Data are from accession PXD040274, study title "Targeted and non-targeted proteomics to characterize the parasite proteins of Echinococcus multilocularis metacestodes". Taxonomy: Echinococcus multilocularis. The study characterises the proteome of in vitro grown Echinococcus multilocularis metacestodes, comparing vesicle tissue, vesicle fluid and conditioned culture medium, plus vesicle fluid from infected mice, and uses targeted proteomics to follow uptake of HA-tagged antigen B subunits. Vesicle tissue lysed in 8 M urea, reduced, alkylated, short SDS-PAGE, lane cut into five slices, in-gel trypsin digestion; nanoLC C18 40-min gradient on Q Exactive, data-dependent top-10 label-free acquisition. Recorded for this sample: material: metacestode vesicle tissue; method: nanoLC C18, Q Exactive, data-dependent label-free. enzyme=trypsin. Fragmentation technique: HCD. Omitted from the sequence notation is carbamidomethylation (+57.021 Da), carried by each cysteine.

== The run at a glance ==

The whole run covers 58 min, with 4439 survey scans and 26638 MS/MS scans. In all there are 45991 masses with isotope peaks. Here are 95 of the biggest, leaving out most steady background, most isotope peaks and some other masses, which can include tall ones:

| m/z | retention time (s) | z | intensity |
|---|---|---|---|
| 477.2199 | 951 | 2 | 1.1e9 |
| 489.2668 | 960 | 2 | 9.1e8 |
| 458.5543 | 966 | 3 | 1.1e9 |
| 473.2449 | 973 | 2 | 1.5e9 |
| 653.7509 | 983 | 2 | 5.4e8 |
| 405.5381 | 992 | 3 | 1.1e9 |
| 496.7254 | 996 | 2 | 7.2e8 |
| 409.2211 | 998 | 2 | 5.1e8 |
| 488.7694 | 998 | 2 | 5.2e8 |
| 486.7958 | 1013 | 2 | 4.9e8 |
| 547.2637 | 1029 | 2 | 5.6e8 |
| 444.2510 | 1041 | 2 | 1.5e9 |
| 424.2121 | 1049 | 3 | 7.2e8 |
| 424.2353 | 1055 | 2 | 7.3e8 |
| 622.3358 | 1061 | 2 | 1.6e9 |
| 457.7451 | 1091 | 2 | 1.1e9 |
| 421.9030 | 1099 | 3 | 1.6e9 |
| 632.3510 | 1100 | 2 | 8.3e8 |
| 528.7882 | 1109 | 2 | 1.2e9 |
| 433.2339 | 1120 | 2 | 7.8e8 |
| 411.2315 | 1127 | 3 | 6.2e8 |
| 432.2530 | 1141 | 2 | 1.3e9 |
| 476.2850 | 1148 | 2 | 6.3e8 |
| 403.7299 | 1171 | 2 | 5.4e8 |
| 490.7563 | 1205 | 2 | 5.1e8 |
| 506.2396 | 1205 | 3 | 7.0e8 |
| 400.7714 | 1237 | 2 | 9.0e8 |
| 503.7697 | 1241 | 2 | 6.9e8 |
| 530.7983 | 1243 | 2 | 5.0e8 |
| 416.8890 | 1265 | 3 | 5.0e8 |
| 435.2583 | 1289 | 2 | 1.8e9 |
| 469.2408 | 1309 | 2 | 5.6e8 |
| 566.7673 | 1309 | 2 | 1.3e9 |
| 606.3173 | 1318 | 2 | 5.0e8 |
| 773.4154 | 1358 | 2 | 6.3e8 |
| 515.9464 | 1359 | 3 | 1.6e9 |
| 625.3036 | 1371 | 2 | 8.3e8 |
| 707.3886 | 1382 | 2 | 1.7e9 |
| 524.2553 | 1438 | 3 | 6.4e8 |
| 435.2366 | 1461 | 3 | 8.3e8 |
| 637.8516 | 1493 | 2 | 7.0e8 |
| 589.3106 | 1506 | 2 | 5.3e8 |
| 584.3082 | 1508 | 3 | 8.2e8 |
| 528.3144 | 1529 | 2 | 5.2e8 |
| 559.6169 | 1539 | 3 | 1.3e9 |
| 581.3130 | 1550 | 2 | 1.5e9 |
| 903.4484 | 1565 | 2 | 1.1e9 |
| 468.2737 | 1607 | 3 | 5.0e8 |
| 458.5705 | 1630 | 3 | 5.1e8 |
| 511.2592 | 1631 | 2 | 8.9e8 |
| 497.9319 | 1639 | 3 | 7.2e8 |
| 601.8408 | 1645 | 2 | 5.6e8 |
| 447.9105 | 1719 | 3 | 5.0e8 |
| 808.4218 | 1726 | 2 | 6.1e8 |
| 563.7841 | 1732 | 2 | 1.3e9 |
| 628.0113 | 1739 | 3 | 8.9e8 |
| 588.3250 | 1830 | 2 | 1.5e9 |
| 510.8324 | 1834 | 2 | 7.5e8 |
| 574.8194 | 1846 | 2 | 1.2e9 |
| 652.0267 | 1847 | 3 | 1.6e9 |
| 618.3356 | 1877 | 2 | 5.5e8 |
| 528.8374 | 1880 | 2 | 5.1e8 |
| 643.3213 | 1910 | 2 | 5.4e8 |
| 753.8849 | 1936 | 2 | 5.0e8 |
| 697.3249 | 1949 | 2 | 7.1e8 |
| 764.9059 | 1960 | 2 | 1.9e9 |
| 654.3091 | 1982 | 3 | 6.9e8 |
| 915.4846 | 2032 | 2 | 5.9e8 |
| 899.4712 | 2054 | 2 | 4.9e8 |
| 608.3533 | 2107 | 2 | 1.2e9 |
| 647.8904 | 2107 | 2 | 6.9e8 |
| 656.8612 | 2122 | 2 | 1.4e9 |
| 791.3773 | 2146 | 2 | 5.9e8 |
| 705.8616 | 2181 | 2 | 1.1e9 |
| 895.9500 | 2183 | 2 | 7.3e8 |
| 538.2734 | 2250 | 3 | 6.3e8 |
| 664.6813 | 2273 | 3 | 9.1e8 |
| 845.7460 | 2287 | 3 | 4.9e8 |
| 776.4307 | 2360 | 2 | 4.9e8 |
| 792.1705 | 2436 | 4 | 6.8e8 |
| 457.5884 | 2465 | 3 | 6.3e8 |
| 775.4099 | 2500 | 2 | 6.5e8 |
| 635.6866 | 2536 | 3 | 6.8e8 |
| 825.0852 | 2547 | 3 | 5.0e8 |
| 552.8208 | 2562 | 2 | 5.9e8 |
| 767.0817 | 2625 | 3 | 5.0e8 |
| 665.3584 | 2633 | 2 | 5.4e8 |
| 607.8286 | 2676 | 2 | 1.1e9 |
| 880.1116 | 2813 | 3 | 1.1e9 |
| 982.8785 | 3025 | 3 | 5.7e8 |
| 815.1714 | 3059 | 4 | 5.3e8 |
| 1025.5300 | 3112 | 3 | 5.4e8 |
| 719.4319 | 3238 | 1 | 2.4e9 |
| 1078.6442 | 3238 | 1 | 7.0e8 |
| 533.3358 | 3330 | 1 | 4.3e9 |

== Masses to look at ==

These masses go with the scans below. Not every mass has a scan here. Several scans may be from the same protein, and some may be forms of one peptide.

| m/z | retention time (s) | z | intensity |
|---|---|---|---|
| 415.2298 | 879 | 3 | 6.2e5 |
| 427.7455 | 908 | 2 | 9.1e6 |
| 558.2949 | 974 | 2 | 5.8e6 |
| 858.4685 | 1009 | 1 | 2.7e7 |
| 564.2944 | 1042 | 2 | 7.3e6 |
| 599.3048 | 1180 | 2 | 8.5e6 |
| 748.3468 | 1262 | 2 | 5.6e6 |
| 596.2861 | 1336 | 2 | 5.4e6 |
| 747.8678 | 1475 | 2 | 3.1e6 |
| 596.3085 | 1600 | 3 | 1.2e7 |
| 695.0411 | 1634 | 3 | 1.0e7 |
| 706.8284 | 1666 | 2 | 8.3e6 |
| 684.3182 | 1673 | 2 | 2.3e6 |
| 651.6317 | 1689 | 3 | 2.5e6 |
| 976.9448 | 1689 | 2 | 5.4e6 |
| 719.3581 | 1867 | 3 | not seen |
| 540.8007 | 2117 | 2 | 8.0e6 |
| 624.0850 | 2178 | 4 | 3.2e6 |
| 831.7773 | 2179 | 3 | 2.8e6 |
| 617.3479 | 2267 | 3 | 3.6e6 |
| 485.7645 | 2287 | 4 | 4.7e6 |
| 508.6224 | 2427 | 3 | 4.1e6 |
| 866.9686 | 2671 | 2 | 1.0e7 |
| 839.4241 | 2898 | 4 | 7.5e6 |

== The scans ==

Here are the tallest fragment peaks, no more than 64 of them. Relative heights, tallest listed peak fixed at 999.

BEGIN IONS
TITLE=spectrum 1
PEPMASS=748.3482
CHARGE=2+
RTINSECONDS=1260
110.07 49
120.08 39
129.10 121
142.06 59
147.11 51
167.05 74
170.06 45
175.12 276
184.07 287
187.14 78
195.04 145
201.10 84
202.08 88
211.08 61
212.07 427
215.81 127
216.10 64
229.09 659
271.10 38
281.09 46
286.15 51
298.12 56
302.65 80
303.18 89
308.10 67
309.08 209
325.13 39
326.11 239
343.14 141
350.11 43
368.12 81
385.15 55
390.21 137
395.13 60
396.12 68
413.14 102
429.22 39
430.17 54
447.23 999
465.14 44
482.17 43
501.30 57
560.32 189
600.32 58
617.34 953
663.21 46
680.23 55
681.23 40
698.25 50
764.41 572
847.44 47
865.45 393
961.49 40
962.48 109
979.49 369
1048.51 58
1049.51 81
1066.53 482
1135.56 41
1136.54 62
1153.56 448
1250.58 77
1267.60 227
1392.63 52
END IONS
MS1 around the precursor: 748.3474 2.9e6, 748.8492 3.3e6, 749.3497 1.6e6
Explained peaks: y1+ (175.12) | y2+ (303.18) | y3+ (390.21) | y4+ (447.23) | y5+ (560.32) | y6+ (617.34) | y7+ (764.41) | y8+ (865.45) | y9+ (979.49) | y10+ (1066.53) | y11+ (1153.56) | y12+ (1267.60) | b2+ (229.09) | b3+ (343.14) | b4+ (430.17) | y2-NH3+ (286.15) | y4-H2O+ (429.22) | y8-H2O+ (847.44) | y9-H2O+ (961.49) | y10-H2O+ (1048.51) | y10-NH3+ (1049.51) | y11-H2O+ (1135.56) | y11-NH3+ (1136.54) | y12-NH3+ (1250.58) | b2-H2O+ (211.08) | b2-NH3+ (212.07) | b3-H2O+ (325.13) | b3-NH3+ (326.11) | b4-NH3+ (413.14) | a2+ (201.10) | internal-NS-H2O (184.07) | internal-NS (202.08) | internal-NT (216.10) | imm(F) (120.08)
Proposed peptide: NNNSSNTFGIGSQR
P(correct): 0.99
Also possible: none
Source protein: Expressed protein (A0A068Y143)

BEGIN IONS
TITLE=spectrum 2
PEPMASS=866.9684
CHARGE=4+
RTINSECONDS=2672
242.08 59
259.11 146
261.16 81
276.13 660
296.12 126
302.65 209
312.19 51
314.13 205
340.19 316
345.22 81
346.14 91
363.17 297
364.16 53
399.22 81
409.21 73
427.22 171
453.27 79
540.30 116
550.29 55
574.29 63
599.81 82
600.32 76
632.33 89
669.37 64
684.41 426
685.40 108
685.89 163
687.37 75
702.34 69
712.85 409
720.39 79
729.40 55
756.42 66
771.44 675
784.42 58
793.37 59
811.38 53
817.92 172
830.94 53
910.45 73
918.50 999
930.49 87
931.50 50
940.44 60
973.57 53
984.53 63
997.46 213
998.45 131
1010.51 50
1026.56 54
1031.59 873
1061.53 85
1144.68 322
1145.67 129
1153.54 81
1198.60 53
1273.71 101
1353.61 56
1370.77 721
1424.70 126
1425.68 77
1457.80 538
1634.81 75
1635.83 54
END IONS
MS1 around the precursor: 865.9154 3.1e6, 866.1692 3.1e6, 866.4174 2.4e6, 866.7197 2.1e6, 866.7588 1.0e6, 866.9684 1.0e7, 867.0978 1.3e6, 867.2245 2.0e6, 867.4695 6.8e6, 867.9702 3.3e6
Explained peaks: y3+ (345.22) | y6+ (632.33) | y9+ (930.49) | y10+ (1061.53) | y11+ (1198.60) | y11++ (599.81) | y13+ (1424.70) | y13++ (712.85) | y15+ (1634.81) | y15++ (817.92) | b2+ (261.16) | b9+ (973.57) | y8-H2O+ (784.42)
Proposed peptide: LFATSLAIRPSSGMLLAVPIPEHMQAVGETVAR selected as M+2
P(correct): 0.90
Also possible: none
Source protein: Pseudouridine metabolizing bifunctional protein (EmuJ_001035600, A0A068YDK4)

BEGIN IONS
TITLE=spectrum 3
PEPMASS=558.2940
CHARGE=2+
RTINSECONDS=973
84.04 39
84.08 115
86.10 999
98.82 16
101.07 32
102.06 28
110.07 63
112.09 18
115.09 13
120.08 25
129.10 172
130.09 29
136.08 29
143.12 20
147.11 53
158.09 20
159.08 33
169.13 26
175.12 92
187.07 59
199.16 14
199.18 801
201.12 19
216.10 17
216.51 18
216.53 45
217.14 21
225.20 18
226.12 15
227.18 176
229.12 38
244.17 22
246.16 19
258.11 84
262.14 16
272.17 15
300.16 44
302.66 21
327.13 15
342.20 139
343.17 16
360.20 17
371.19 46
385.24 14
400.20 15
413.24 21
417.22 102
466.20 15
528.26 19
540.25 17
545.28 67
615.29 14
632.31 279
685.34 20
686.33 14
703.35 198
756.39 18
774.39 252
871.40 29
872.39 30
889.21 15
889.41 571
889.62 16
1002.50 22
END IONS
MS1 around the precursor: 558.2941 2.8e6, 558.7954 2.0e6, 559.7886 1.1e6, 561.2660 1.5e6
Explained peaks: y1+ (175.12) | y2+ (246.16) | y3+ (360.20) | y4+ (417.22) | y5+ (545.28) | y6+ (632.31) | y7+ (703.35) | y8+ (774.39) | y9+ (889.41) | y10+ (1002.50) | b2+ (227.18) | b3+ (342.20) | b4+ (413.24) | b8+ (756.39) | y1-NH3+ (158.09) | y3-NH3+ (343.17) | y4-NH3+ (400.20) | y5-NH3+ (528.26) | y7-H2O+ (685.34) | y7-NH3+ (686.33) | y9-H2O+ (871.40) | y9-NH3+ (872.39) | a2+ (199.18) | a4+ (385.24) | internal-AS (159.08) | internal-DA (187.07) | internal-ID-CO (201.12) | internal-SQ (216.10) | internal-ID (229.12) | internal-DAA (258.11) | internal-IDA (300.16) | internal-IDAA (371.19) | imm(Q-NH3) (84.04) | imm(L/I) (86.10) | imm(Q) (101.07) | imm(R-NH3) (112.09)
Proposed peptide: LIDAASQGNAR
P(correct): 0.99
Also possible: none
Source protein: Pseudouridine metabolizing bifunctional protein (EmuJ_001035600, A0A068YDK4)

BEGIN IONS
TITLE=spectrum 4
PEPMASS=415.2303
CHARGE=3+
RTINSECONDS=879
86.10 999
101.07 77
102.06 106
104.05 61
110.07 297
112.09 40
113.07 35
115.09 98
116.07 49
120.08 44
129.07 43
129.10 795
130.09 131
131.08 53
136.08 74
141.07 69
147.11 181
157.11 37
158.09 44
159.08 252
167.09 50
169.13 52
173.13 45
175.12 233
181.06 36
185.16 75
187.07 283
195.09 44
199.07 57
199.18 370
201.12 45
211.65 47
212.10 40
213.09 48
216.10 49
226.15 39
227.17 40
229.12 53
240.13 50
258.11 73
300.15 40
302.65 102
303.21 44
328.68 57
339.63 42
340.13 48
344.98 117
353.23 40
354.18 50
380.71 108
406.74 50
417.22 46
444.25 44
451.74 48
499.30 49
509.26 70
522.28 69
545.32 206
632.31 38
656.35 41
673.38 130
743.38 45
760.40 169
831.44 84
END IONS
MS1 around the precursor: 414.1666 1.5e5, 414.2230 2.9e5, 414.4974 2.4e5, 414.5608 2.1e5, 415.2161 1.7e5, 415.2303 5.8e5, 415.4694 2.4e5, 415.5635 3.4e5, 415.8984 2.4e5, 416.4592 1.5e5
Against scan 3, the neutral mass is about 128.10 Da heavier. Recurring here: that scan's b2+. Shifted by that mass: that scan's y1+ to 303.21 (y2+ here), y4+ to 545.32 (y5+ here), y5+ to 673.38 (y6+ here), y6+ to 760.40 (y7+ here), y7+ to 831.44 (y8+ here).
Explained peaks: y1+ (147.11) | y2+ (303.21) | y5+ (545.32) | y6+ (673.38) | y7+ (760.40) | y7++ (380.71) | y8+ (831.44) | y9++ (451.74) | y10++ (509.26) | b2+ (227.17) | y1-H2O+ (129.10) | y1-NH3+ (130.09) | y6-NH3+ (656.35) | y6-NH3++ (328.68) | y7-NH3+ (743.38) | a2+ (199.18) | internal-DAA (258.11) | internal-IDA (300.15) | imm(L/I) (86.10) | imm(Q) (101.07) | imm(R-NH3) (112.09)
Proposed peptide: LIDAASQGNARK
P(correct): 0.99
Also possible: none
Source protein: Pseudouridine metabolizing bifunctional protein (EmuJ_001035600, A0A068YDK4)

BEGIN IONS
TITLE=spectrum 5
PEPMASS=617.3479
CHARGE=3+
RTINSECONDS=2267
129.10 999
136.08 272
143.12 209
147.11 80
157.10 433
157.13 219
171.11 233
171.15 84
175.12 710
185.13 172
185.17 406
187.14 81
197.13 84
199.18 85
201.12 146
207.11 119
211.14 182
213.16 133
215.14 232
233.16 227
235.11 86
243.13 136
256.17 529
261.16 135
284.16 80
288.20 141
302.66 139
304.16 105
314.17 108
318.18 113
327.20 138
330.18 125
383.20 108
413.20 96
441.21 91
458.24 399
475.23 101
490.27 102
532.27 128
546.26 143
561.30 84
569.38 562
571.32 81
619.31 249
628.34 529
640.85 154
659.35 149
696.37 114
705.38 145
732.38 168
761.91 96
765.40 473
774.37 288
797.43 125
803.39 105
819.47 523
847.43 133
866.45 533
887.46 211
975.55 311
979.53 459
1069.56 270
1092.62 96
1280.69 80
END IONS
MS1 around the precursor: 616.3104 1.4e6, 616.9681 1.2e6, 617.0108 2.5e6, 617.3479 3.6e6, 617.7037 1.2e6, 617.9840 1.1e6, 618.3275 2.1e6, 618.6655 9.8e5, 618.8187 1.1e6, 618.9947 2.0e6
Explained peaks: y1+ (175.12) | y4+ (458.24) | y5+ (571.32) | y6+ (628.34) | y7+ (765.40) | y7++ (383.20) | y8+ (866.45) | y9+ (979.53) | y9++ (490.27) | y10+ (1092.62) | y12+ (1280.69) | y12++ (640.85) | y13++ (705.38) | y14++ (761.91) | y15++ (797.43) | b2+ (157.10) | b3+ (256.17) | b4+ (327.20) | y4-NH3+ (441.21) | y13-H2O++ (696.37) | a2+ (129.10) | internal-VA-CO (143.12) | internal-AL-CO (157.13) | internal-VA (171.11) | internal-AL (185.13) | internal-TI-CO (187.14) | internal-TI-H2O (197.13) | internal-LP (211.14) | internal-TI (215.14) | internal-LE (243.13) | internal-ALE (314.17)
Proposed peptide: GVVALESTILTHGLPADR selected as M+1
P(correct): 0.99
Also possible: none
Source protein: Pseudouridine metabolizing bifunctional protein (EmuJ_001035600, A0A068YDK4)

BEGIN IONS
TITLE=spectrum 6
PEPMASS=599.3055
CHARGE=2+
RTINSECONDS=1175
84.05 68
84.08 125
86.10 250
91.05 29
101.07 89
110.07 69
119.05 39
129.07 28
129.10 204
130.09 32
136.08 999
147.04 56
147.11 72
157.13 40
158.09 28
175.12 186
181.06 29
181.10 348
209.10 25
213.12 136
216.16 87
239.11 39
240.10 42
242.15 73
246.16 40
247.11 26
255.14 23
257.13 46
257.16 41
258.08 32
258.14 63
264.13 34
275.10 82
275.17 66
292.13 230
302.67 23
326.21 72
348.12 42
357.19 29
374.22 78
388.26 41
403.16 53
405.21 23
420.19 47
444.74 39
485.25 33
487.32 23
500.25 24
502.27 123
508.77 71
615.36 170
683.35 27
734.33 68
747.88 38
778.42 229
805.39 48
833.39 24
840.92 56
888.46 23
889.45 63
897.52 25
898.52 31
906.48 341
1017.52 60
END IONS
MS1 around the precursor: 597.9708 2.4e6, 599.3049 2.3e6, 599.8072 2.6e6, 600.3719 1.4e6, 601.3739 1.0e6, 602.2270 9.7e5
Explained peaks: y1+ (175.12) | y2+ (246.16) | y3+ (374.22) | y4+ (502.27) | y5+ (615.36) | y6+ (778.42) | y7+ (906.48) | b2+ (292.13) | b3+ (420.19) | y1-NH3+ (158.09) | y3-NH3+ (357.19) | y4-NH3+ (485.25) | y7-NH3+ (889.45) | y8-NH3+ (1017.52) | b2-NH3+ (275.10) | b3-NH3+ (403.16) | a2+ (264.13) | internal-LQ (242.15) | internal-QQ (257.13) | internal-QYL (405.21) | imm(Q-NH3) (84.05) | imm(L/I) (86.10) | imm(Q) (101.07) | imm(Y) (136.08)
Proposed peptide: YQQYLQQAR
P(correct): 0.99
Also possible: none
Source protein: Expressed protein (A0A068Y143)

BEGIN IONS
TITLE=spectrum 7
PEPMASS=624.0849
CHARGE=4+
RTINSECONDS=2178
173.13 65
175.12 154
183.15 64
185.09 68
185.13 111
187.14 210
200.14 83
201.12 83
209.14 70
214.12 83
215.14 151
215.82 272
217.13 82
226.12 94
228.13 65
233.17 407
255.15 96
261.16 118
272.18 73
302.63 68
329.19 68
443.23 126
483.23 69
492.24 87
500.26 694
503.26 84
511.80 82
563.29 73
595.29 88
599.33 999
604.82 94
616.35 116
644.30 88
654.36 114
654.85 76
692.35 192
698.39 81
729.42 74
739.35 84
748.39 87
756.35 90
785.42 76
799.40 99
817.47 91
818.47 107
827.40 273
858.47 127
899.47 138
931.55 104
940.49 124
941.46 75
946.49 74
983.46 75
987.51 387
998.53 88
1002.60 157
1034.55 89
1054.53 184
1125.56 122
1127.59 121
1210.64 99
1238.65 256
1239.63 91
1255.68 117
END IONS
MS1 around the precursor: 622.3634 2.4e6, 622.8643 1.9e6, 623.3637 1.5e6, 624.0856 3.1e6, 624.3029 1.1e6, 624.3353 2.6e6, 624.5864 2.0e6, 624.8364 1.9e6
Explained peaks: y1+ (175.12) | y2+ (272.18) | y3+ (329.19) | y4+ (443.23) | y5+ (500.26) | y6+ (599.33) | y7+ (698.39) | y8+ (785.42) | y9+ (899.47) | y10+ (998.53) | y11+ (1127.59) | y12+ (1255.68) | b2+ (185.13) | b7+ (756.35) | b8+ (827.40) | b9+ (940.49) | b10+ (1054.53) | b11+ (1125.56) | b11++ (563.29) | b12+ (1238.65) | b14++ (748.39) | y2-NH3+ (255.15) | y5-NH3+ (483.23) | a8+ (799.40) | internal-LN-CO (200.14) | internal-VN (214.12) | internal-LN (228.13)
Proposed peptide: AIADRDNALNALKEVNSVVGNGPR
P(correct): 0.99
Also possible: none
Source protein: Rab11 family interacting protein 4A (A0A068Y9A2)

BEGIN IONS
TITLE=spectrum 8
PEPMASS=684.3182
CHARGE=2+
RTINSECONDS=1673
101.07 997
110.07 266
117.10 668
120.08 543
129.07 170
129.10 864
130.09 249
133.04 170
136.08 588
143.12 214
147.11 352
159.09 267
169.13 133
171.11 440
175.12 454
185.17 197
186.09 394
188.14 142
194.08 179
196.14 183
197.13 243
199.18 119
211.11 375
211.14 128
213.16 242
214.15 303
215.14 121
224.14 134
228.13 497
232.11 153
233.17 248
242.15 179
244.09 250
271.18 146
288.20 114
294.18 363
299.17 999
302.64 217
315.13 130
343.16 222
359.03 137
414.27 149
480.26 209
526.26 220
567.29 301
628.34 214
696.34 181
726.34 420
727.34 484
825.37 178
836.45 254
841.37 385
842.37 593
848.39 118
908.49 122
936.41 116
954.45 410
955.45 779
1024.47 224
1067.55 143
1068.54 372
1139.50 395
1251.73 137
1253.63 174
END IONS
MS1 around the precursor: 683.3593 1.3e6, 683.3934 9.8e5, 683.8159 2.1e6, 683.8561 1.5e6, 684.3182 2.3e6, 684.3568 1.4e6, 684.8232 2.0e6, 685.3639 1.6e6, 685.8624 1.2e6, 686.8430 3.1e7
Explained peaks: y1+ (147.11) | y2+ (294.18) | y3+ (480.26) | y4+ (567.29) | y5+ (696.34) | y6+ (825.37) | y8+ (1024.47) | y9+ (1139.50) | b2+ (228.13) | b3+ (343.16) | y1-H2O+ (129.10) | y1-NH3+ (130.09) | y7-NH3+ (936.41) | b2-NH3+ (211.11) | internal-QDA (315.13) | imm(Q) (101.07) | imm(F) (120.08) | imm(W) (159.09)
Proposed peptide: VQDAQEESWFK selected as M+1
P(correct): 0.99
Also possible: none
Source protein: Rab11 family interacting protein 4A (A0A068Y9A2)

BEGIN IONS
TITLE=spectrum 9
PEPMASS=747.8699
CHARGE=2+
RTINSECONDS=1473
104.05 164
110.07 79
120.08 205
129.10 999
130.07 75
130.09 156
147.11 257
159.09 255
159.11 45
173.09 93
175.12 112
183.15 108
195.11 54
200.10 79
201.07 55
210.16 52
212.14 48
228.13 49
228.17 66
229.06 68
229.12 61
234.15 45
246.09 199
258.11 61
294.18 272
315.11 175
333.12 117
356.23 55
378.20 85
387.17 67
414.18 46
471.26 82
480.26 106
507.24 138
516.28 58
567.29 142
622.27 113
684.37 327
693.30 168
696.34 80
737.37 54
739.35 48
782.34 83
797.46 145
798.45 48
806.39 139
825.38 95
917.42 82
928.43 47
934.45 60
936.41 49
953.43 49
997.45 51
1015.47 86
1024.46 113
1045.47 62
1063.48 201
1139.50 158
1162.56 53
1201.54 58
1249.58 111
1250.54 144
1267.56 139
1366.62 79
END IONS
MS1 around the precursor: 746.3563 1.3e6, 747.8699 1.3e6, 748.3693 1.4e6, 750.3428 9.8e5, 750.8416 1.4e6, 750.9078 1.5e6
Explained peaks: y1+ (147.11) | y2+ (294.18) | y3+ (480.26) | y4+ (567.29) | y5+ (696.34) | y6+ (825.38) | y7+ (953.43) | y8+ (1024.46) | y9+ (1139.50) | y10+ (1267.56) | y11+ (1366.62) | b2+ (228.17) | b3+ (356.23) | b4+ (471.26) | b8+ (928.43) | b9+ (1015.47) | b10+ (1201.54) | y1-H2O+ (129.10) | y1-NH3+ (130.09) | y7-NH3+ (936.41) | y10-NH3+ (1250.54) | b2-H2O+ (210.16) | b9-H2O+ (997.45) | prec-NH3++ (739.35) | imm(F) (120.08) | imm(W) (159.09)
Proposed peptide: KVQDAQEESWFK
P(correct): 0.90
Also possible: none
Source protein: Rab11 family interacting protein 4A (A0A068Y9A2)
Likely co-fragmented peptide: MNSVEQLADEGSSK, 2+, precursor 747.84. Ions: y2+ (234.15) | b2+ (246.09) | b3+ (333.12) | y4+ (378.20) | y5+ (507.24) | y6+ (622.27) | y7+ (693.30) | y8+ (806.39) | y9+ (934.45) | y10+ (1063.48) | y11+ (1162.56)

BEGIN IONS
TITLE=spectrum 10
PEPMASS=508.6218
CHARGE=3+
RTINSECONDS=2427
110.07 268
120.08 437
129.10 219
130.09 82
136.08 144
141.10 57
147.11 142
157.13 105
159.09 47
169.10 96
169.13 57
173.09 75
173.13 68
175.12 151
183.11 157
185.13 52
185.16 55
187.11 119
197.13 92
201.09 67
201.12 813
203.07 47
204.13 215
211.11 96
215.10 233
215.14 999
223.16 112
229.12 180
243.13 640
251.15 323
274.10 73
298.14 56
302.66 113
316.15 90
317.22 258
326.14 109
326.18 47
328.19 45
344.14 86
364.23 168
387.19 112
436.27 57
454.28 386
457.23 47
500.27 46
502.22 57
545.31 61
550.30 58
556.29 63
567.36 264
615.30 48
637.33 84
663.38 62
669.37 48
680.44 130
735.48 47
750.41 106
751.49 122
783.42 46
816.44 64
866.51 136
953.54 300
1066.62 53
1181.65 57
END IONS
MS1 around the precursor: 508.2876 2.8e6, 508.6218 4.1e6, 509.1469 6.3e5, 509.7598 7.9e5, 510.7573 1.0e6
Explained peaks: y1+ (147.11) | y2+ (204.13) | y3+ (317.22) | y4+ (454.28) | y5+ (567.36) | y6+ (680.44) | y8+ (866.51) | y9+ (953.54) | y10+ (1066.62) | y11+ (1181.65) | b2+ (243.13) | b4+ (457.23) | y1-H2O+ (129.10) | y1-NH3+ (130.09) | y2-NH3+ (187.11) | y4-H2O+ (436.27) | a2+ (215.14) | internal-AI-CO (157.13) | internal-LS-CO (173.13) | internal-LS-H2O (183.11) | internal-AI (185.13) | internal-LS (201.12) | internal-SD (203.07) | internal-EV-H2O (211.11) | internal-VD (215.10) | internal-IH-CO (223.16) | internal-EV (229.12) | internal-IH (251.15) | internal-SDA (274.10) | internal-DLS-H2O (298.14) | internal-DLS (316.15) | internal-EVD-H2O (326.14) | internal-VDL (328.19) | internal-EVD (344.14) | internal-IIH (364.23) | internal-LSDA (387.19) | imm(H) (110.07)
Proposed peptide: LEVDLSDAIIHLGK selected as M+1
P(correct): 0.99
Also possible: none
Source protein: Rab11 family interacting protein 4A (A0A068Y9A2)

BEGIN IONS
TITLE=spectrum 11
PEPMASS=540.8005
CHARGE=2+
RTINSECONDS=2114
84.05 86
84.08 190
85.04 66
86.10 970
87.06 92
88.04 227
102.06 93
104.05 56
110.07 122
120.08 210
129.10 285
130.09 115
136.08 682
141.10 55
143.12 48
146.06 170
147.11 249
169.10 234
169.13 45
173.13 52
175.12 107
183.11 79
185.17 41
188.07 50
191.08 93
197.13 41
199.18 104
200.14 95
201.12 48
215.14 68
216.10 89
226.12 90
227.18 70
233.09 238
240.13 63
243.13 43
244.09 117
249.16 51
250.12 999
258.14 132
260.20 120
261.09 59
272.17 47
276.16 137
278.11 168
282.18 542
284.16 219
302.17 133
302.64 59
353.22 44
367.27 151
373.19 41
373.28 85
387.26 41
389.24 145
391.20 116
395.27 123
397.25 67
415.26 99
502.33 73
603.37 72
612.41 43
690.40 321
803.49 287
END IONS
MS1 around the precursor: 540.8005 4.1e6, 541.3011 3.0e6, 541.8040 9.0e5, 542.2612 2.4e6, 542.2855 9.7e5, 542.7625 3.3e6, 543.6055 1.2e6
Explained peaks: y1+ (147.11) | y2+ (276.16) | y3+ (389.24) | y4+ (502.33) | y5+ (603.37) | y6+ (690.40) | y7+ (803.49) | b2+ (278.11) | b3+ (391.20) | y1-H2O+ (129.10) | y1-NH3+ (130.09) | y2-H2O+ (258.14) | b2-NH3+ (261.09) | b3-H2O+ (373.19) | a1+ (87.06) | a2+ (250.12) | internal-LS-CO (173.13) | internal-LS-H2O (183.11) | internal-TL-H2O (197.13) | internal-LL-CO (199.18) | internal-LS (201.12) | internal-TL (215.14) | internal-LL (227.18) | internal-LE (243.13) | internal-LST-H2O (284.16) | internal-LST (302.17) | internal-LSTL (415.26) | imm(E-H2O) (84.05) | imm(K-NH3) (84.08) | imm(L/I) (86.10) | imm(E) (102.06) | imm(Y) (136.08)
Proposed peptide: NYLSTLLEK
P(correct): 0.99
Also possible: none
Source protein: Rab11 family interacting protein 4A (A0A068Y9A2)

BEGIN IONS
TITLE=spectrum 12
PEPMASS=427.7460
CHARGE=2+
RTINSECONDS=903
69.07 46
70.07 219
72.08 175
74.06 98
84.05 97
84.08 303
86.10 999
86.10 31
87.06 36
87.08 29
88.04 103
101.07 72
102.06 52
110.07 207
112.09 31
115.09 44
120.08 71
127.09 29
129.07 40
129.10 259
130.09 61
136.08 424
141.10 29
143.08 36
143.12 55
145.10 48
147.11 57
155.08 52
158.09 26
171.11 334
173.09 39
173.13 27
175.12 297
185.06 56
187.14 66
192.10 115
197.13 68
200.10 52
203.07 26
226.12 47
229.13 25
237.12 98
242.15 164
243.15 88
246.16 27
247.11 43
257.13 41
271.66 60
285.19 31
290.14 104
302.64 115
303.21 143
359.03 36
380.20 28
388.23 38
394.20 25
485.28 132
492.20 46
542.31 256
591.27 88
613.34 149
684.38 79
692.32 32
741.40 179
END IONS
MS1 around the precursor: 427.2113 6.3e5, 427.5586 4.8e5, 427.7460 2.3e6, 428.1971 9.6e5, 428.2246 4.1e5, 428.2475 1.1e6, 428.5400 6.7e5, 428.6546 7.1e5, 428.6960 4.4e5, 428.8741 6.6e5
Explained peaks: y1+ (175.12) | y2+ (246.16) | y4+ (388.23) | y5+ (485.28) | y5++ (243.15) | y6+ (542.31) | y6++ (271.66) | y7+ (613.34) | y8+ (684.38) | y9+ (741.40) | b2+ (171.11) | b3+ (242.15) | y1-NH3+ (158.09) | y2-NH3+ (229.13) | a2+ (143.12) | internal-GA-CO (101.07) | internal-AA-CO (115.09) | internal-GP-CO (127.09) | internal-GA (129.07) | internal-AA (143.08) | internal-GP (155.08) | internal-GAA (200.10) | internal-AGP (226.12) | internal-GAAG (257.13) | imm(P) (70.07) | imm(L/I) (86.10) | imm(R-NH3) (112.09)
Proposed peptide: IGAAGPAAAR
P(correct): 0.99
Also possible: none
Source protein: Expressed protein (A0A068Y143)

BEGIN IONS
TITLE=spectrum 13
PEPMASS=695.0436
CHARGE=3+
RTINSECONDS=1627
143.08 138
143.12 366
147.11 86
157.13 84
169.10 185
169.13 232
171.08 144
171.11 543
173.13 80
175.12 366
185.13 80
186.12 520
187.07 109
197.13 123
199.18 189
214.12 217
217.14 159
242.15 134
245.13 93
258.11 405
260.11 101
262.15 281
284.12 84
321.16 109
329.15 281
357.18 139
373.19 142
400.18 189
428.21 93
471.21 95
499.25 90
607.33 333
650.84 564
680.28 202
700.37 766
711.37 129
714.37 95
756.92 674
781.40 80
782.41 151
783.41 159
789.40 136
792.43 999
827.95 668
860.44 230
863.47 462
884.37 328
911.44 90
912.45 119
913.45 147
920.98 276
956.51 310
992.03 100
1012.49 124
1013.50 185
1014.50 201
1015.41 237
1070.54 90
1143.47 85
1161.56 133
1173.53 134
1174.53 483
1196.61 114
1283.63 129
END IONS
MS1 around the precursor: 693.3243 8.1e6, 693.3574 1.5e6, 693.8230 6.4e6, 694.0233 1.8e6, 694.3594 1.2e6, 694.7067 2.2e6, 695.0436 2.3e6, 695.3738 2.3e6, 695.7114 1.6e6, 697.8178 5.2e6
Explained peaks: y1+ (175.12) | y11++ (607.33) | y12++ (650.84) | y13++ (700.37) | y14++ (756.92) | y15++ (792.43) | y16++ (827.95) | y17++ (863.47) | y18++ (920.98) | y19++ (956.51) | y20++ (992.03) | b2+ (171.11) | b3+ (242.15) | b4+ (357.18) | b5+ (428.21) | b6+ (499.25) | y6-NH3+ (714.37) | y11-NH3+ (1196.61) | a2+ (143.12) | internal-AA (143.08) | internal-AL-CO (157.13) | internal-PA (169.10) | internal-AL (185.13) | internal-AD (187.07) | internal-AAA (214.12) | internal-AAD (258.11) | internal-AADA (329.15)
Proposed peptide: VAADAAALVSPANTVAQSNRR selected as M+1
P(correct): 0.99
Also possible: none
Source protein: Expressed protein (A0A068Y143)

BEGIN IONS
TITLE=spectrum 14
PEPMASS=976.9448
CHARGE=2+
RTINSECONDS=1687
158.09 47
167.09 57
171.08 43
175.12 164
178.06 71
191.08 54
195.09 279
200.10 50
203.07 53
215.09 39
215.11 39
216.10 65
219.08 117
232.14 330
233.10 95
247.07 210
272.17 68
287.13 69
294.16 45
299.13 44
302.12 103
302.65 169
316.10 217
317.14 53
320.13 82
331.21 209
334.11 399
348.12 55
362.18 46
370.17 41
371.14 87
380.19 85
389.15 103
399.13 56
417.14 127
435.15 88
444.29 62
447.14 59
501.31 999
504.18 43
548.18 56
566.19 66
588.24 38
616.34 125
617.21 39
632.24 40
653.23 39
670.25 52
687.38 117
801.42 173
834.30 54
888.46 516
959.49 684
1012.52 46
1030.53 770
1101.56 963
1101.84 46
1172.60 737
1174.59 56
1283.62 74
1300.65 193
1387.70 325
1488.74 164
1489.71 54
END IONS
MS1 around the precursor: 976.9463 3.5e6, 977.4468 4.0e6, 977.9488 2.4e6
Explained peaks: y1+ (175.12) | y2+ (232.14) | y3+ (331.21) | y4+ (444.29) | y5+ (501.31) | y6+ (616.34) | y7+ (687.38) | y8+ (801.42) | y9+ (888.46) | y10+ (959.49) | y11+ (1030.53) | y12+ (1101.56) | y13+ (1172.60) | y14+ (1300.65) | y15+ (1387.70) | y16+ (1488.74) | b2+ (247.07) | b3+ (334.11) | b5+ (566.19) | b6+ (653.23) | y1-NH3+ (158.09) | y2-NH3+ (215.11) | y11-H2O+ (1012.52) | b3-H2O+ (316.10) | b4-H2O+ (447.14) | b5-H2O+ (548.18) | a2+ (219.08) | internal-QA (200.10) | internal-DS (203.07) | internal-MT-H2O (215.09) | internal-SQ (216.10) | internal-MT (233.10) | internal-SQA (287.13) | internal-TSQ-H2O (299.13) | internal-SMT-H2O (302.12) | internal-TSQ (317.14) | internal-SMT (320.13) | internal-DSMT (435.15)
Proposed peptide: MDSMTSQAAAASNADGLVGR
P(correct): 0.99
Also possible: none
Source protein: Rab11 family interacting protein 4A (A0A068Y9A2)

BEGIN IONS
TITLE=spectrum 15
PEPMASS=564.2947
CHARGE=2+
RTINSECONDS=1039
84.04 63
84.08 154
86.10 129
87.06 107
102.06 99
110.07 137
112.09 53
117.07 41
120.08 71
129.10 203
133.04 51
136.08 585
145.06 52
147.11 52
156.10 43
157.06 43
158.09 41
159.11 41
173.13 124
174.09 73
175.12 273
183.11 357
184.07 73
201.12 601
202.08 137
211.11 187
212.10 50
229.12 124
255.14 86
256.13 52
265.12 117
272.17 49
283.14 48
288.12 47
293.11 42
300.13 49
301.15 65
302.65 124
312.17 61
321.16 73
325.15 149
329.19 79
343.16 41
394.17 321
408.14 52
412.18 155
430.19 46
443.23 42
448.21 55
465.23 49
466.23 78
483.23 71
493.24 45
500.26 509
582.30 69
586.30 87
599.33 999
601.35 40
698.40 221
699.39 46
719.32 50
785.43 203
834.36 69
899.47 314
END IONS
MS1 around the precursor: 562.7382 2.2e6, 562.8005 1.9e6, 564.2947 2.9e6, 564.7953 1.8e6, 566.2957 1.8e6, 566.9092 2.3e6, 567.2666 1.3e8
Against scan 7, this peptide measures about 1365.74 Da lighter. Recurring here: scan 7's y2+, y3+, y4+, y5+, y6+, y7+, y8+ and y9+.
Explained peaks: y1+ (175.12) | y2+ (272.17) | y3+ (329.19) | y4+ (443.23) | y5+ (500.26) | y6+ (599.33) | y7+ (698.40) | y8+ (785.43) | y9+ (899.47) | b2+ (229.12) | b3+ (343.16) | b4+ (430.19) | y1-NH3+ (158.09) | y2-NH3+ (255.14) | y3-NH3+ (312.17) | y5-NH3+ (483.23) | y6-NH3+ (582.30) | b2-H2O+ (211.11) | b3-H2O+ (325.15) | b4-H2O+ (412.18) | a1+ (102.06) | a2+ (201.12) | internal-NS-CO (174.09) | internal-NS-H2O (184.07) | internal-NS (202.08) | imm(E-H2O) (84.04) | imm(N) (87.06) | imm(R-NH3) (112.09)
Proposed peptide: EVNSVVGNGPR
P(correct): 0.99
Also possible: none
Source protein: Rab11 family interacting protein 4A (A0A068Y9A2)

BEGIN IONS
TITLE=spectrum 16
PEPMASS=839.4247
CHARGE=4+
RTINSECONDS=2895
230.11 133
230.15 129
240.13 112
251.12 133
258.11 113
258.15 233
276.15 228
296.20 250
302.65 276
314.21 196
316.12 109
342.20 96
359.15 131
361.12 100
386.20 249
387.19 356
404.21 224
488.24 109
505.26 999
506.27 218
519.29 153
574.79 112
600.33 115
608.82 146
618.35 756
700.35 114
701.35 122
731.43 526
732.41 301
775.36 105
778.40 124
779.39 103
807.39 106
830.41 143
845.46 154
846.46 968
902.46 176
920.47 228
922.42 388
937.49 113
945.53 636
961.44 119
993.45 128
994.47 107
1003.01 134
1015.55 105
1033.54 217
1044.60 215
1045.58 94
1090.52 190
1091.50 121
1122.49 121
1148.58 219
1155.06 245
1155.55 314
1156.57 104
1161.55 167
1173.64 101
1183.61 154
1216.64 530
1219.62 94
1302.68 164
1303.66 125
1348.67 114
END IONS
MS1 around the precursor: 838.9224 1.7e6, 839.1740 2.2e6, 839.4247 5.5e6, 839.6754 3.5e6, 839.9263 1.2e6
Explained peaks: y2+ (276.15) | y3+ (404.21) | y4+ (505.26) | y5+ (618.35) | y6+ (731.43) | y7+ (846.46) | y8+ (945.53) | y9+ (1044.60) | y10+ (1173.64) | y11+ (1302.68) | y16++ (937.49) | y17++ (1003.01) | b8+ (920.47) | b9+ (1033.54) | b10+ (1148.58) | b10++ (574.79) | b11+ (1219.62) | b12+ (1348.67) | b19++ (1090.52) | b20++ (1155.06) | y2-H2O+ (258.15) | y3-H2O+ (386.20) | y3-NH3+ (387.19) | y4-NH3+ (488.24) | b5-NH3+ (600.33) | b8-H2O+ (902.46) | b9-H2O+ (1015.55) | internal-TQ (230.11) | internal-TK (230.15) | internal-QE (258.11) | internal-DAE (316.12) | internal-DLL (342.20) | internal-MDN (361.12)
Proposed peptide: LLFDKDSTLDAEMDNLTKEEVVDLLTQEK selected as M+2
P(correct): 0.99
Also possible: none
Source protein: Rab11 family interacting protein 4A (A0A068Y9A2)

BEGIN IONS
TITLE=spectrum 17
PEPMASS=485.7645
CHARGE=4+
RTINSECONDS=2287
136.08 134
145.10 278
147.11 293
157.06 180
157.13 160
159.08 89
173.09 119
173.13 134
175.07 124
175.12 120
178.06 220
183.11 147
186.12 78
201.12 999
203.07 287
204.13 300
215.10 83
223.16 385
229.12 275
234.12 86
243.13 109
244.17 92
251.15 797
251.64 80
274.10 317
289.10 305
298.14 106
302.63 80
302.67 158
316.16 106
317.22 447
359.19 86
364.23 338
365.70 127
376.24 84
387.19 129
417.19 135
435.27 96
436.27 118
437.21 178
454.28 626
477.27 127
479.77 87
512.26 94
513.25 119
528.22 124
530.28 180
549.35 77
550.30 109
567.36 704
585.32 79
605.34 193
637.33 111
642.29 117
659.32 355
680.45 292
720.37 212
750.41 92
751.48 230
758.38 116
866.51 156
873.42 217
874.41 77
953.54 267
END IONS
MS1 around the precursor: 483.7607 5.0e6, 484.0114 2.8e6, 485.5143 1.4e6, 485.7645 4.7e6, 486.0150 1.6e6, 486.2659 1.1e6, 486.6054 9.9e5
Explained peaks: y1+ (147.11) | y2+ (204.13) | y3+ (317.22) | y4+ (454.28) | y5+ (567.36) | y6+ (680.45) | y7+ (751.48) | y7++ (376.24) | y8+ (866.51) | y9+ (953.54) | y9++ (477.27) | b2+ (289.10) | b3+ (417.19) | b4+ (530.28) | b5+ (659.32) | b6+ (758.38) | b7+ (873.42) | b7++ (437.21) | y2-H2O+ (186.12) | y4-H2O+ (436.27) | b4-H2O+ (512.26) | b4-NH3+ (513.25) | b5-NH3+ (642.29) | internal-LS-CO (173.13) | internal-SD-CO (175.07) | internal-LS-H2O (183.11) | internal-LS (201.12) | internal-SD (203.07) | internal-VD (215.10) | internal-IH-CO (223.16) | internal-EV (229.12) | internal-LE (243.13) | internal-IH (251.15) | internal-SDA (274.10) | internal-IIH (364.23) | internal-LSDA (387.19) | internal-AIIH (435.27)
Proposed peptide: CQKLEVDLSDAIIHLGK selected as M+1
P(correct): 0.99
Also possible: none
Source protein: Rab11 family interacting protein 4A (A0A068Y9A2)

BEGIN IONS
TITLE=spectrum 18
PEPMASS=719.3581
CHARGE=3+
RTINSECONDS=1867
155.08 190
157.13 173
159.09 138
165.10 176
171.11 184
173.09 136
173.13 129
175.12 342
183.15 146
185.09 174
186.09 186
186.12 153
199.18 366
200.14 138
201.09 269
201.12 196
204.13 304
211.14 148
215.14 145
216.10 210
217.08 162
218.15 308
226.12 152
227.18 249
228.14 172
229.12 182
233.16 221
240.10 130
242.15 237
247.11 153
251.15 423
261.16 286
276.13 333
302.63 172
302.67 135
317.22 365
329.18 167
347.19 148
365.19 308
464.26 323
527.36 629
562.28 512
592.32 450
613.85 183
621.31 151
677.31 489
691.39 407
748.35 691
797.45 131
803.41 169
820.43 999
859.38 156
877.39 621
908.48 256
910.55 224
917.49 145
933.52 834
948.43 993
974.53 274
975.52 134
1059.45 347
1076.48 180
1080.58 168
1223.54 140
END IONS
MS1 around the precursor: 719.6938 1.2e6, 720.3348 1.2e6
Explained peaks: y2+ (218.15) | y3+ (347.19) | y5+ (562.28) | y6+ (677.31) | y7+ (748.35) | y8+ (877.39) | y9+ (948.43) | y10+ (1076.48) | y11+ (1223.54) | b2+ (251.15) | b3+ (365.19) | b4+ (464.26) | b5+ (592.32) | b6+ (691.39) | b7+ (820.43) | b8+ (933.52) | b9+ (1080.58) | y2-H2O+ (200.14) | y2-NH3+ (201.12) | y3-H2O+ (329.18) | y8-H2O+ (859.38) | y10-NH3+ (1059.45) | b7-NH3+ (803.41) | internal-AE-CO (173.09) | internal-AE (201.09) | internal-SQ (216.10) | internal-VQ (228.14) | internal-VE (229.12) | internal-LF-CO (233.16) | internal-LF (261.16) | internal-FQ (276.13)
Proposed peptide: LHNVQVELFQAEADSQEAK
P(correct): 0.99
Also possible: none
Source protein: Protein hook 3 (EmuJ_001149400, A0A068YGK0)

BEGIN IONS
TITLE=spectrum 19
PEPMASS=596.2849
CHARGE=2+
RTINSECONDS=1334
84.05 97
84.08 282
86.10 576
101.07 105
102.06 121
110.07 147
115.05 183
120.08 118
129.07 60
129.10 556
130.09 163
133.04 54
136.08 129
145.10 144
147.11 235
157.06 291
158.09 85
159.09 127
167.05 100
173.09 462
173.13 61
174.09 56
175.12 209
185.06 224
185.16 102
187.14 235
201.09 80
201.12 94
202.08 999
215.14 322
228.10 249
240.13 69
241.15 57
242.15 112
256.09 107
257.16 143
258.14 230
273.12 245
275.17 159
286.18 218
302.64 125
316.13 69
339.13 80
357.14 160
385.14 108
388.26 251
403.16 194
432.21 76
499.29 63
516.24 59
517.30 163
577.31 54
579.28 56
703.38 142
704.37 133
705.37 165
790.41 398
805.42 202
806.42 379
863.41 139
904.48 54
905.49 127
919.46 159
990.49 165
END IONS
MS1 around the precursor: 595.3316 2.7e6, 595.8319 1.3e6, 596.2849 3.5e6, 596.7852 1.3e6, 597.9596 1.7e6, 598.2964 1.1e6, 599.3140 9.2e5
Explained peaks: y1+ (147.11) | y2+ (275.17) | y3+ (388.26) | y4+ (517.30) | y5+ (703.38) | y6+ (790.41) | y7+ (919.46) | y8+ (990.49) | b2+ (202.08) | b3+ (273.12) | y1-H2O+ (129.10) | y1-NH3+ (130.09) | y2-H2O+ (257.16) | y2-NH3+ (258.14) | y4-H2O+ (499.29) | b2-NH3+ (185.06) | b3-NH3+ (256.09) | a2+ (174.09) | internal-ESW (403.16) | internal-SWEL (516.24) | imm(E-H2O) (84.05) | imm(K-NH3) (84.08) | imm(L/I) (86.10) | imm(Q) (101.07) | imm(E) (102.06) | imm(W) (159.09)
Proposed peptide: SNAESWELQK
P(correct): 0.99
Also possible: none
Source protein: Rab11 family interacting protein 4A (A0A068Y9A2)

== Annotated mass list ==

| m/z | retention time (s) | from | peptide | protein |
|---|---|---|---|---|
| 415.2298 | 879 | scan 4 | LIDAASQGNARK | Pseudouridine metabolizing bifunctional protein (A0A068YDK4) |
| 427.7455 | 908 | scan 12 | IGAAGPAAAR | Expressed protein (A0A068Y143) |
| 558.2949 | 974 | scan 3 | LIDAASQGNAR | Pseudouridine metabolizing bifunctional protein (A0A068YDK4) |
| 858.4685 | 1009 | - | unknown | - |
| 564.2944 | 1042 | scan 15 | EVNSVVGNGPR | Rab11 family interacting protein 4A (A0A068Y9A2) |
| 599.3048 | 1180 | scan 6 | YQQYLQQAR | Expressed protein (A0A068Y143) |
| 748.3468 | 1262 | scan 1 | NNNSSNTFGIGSQR | Expressed protein (A0A068Y143) |
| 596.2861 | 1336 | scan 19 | SNAESWELQK | Rab11 family interacting protein 4A (A0A068Y9A2) |
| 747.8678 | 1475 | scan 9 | KVQDAQEESWFK | Rab11 family interacting protein 4A (A0A068Y9A2) |
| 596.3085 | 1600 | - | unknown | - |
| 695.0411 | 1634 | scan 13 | VAADAAALVSPANTVAQSNRR selected as M+1 | Expressed protein (A0A068Y143) |
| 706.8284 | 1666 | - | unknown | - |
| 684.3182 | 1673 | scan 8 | VQDAQEESWFK selected as M+1 | Rab11 family interacting protein 4A (A0A068Y9A2) |
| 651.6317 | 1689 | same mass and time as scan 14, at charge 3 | MDSMTSQAAAASNADGLVGR | Rab11 family interacting protein 4A (A0A068Y9A2) |
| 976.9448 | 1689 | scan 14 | MDSMTSQAAAASNADGLVGR | Rab11 family interacting protein 4A (A0A068Y9A2) |
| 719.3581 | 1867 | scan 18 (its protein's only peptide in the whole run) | LHNVQVELFQAEADSQEAK | Protein hook 3 (A0A068YGK0) (rests on one peptide) |
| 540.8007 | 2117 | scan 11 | NYLSTLLEK | Rab11 family interacting protein 4A (A0A068Y9A2) |
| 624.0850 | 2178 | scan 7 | AIADRDNALNALKEVNSVVGNGPR | Rab11 family interacting protein 4A (A0A068Y9A2) |
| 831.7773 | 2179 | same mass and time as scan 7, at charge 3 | AIADRDNALNALKEVNSVVGNGPR | Rab11 family interacting protein 4A (A0A068Y9A2) |
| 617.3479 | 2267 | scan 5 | GVVALESTILTHGLPADR selected as M+1 | Pseudouridine metabolizing bifunctional protein (A0A068YDK4) |
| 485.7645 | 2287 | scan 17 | CQKLEVDLSDAIIHLGK selected as M+1 | Rab11 family interacting protein 4A (A0A068Y9A2) |
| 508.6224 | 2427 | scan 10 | LEVDLSDAIIHLGK selected as M+1 | Rab11 family interacting protein 4A (A0A068Y9A2) |
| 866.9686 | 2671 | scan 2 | LFATSLAIRPSSGMLLAVPIPEHMQAVGETVAR selected as M+2 | Pseudouridine metabolizing bifunctional protein (A0A068YDK4) |
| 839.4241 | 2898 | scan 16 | LLFDKDSTLDAEMDNLTKEEVVDLLTQEK selected as M+2 | Rab11 family interacting protein 4A (A0A068Y9A2) |

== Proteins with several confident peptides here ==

- Scans 1, 6, 12 and 13: 4 peptides of Expressed protein (A0A068Y143). These scans cover residues 77-107, 172-185 and 235-243 of its 305 residues.
- Scans 2, 3, 4 and 5: 4 peptides of Pseudouridine metabolizing bifunctional protein (EmuJ_001035600, A0A068YDK4). These scans cover residues 52-69, 110-121 and 249-281 of its 698 residues.
- Scans 7, 8, 9, 10, 11, 14, 15, 16, 17 and 19: 10 peptides of Rab11 family interacting protein 4A (A0A068Y9A2). These scans cover residues 198-217, 276-292, 329-362, 393-404, 412-440 and 448-456 of its 496 residues.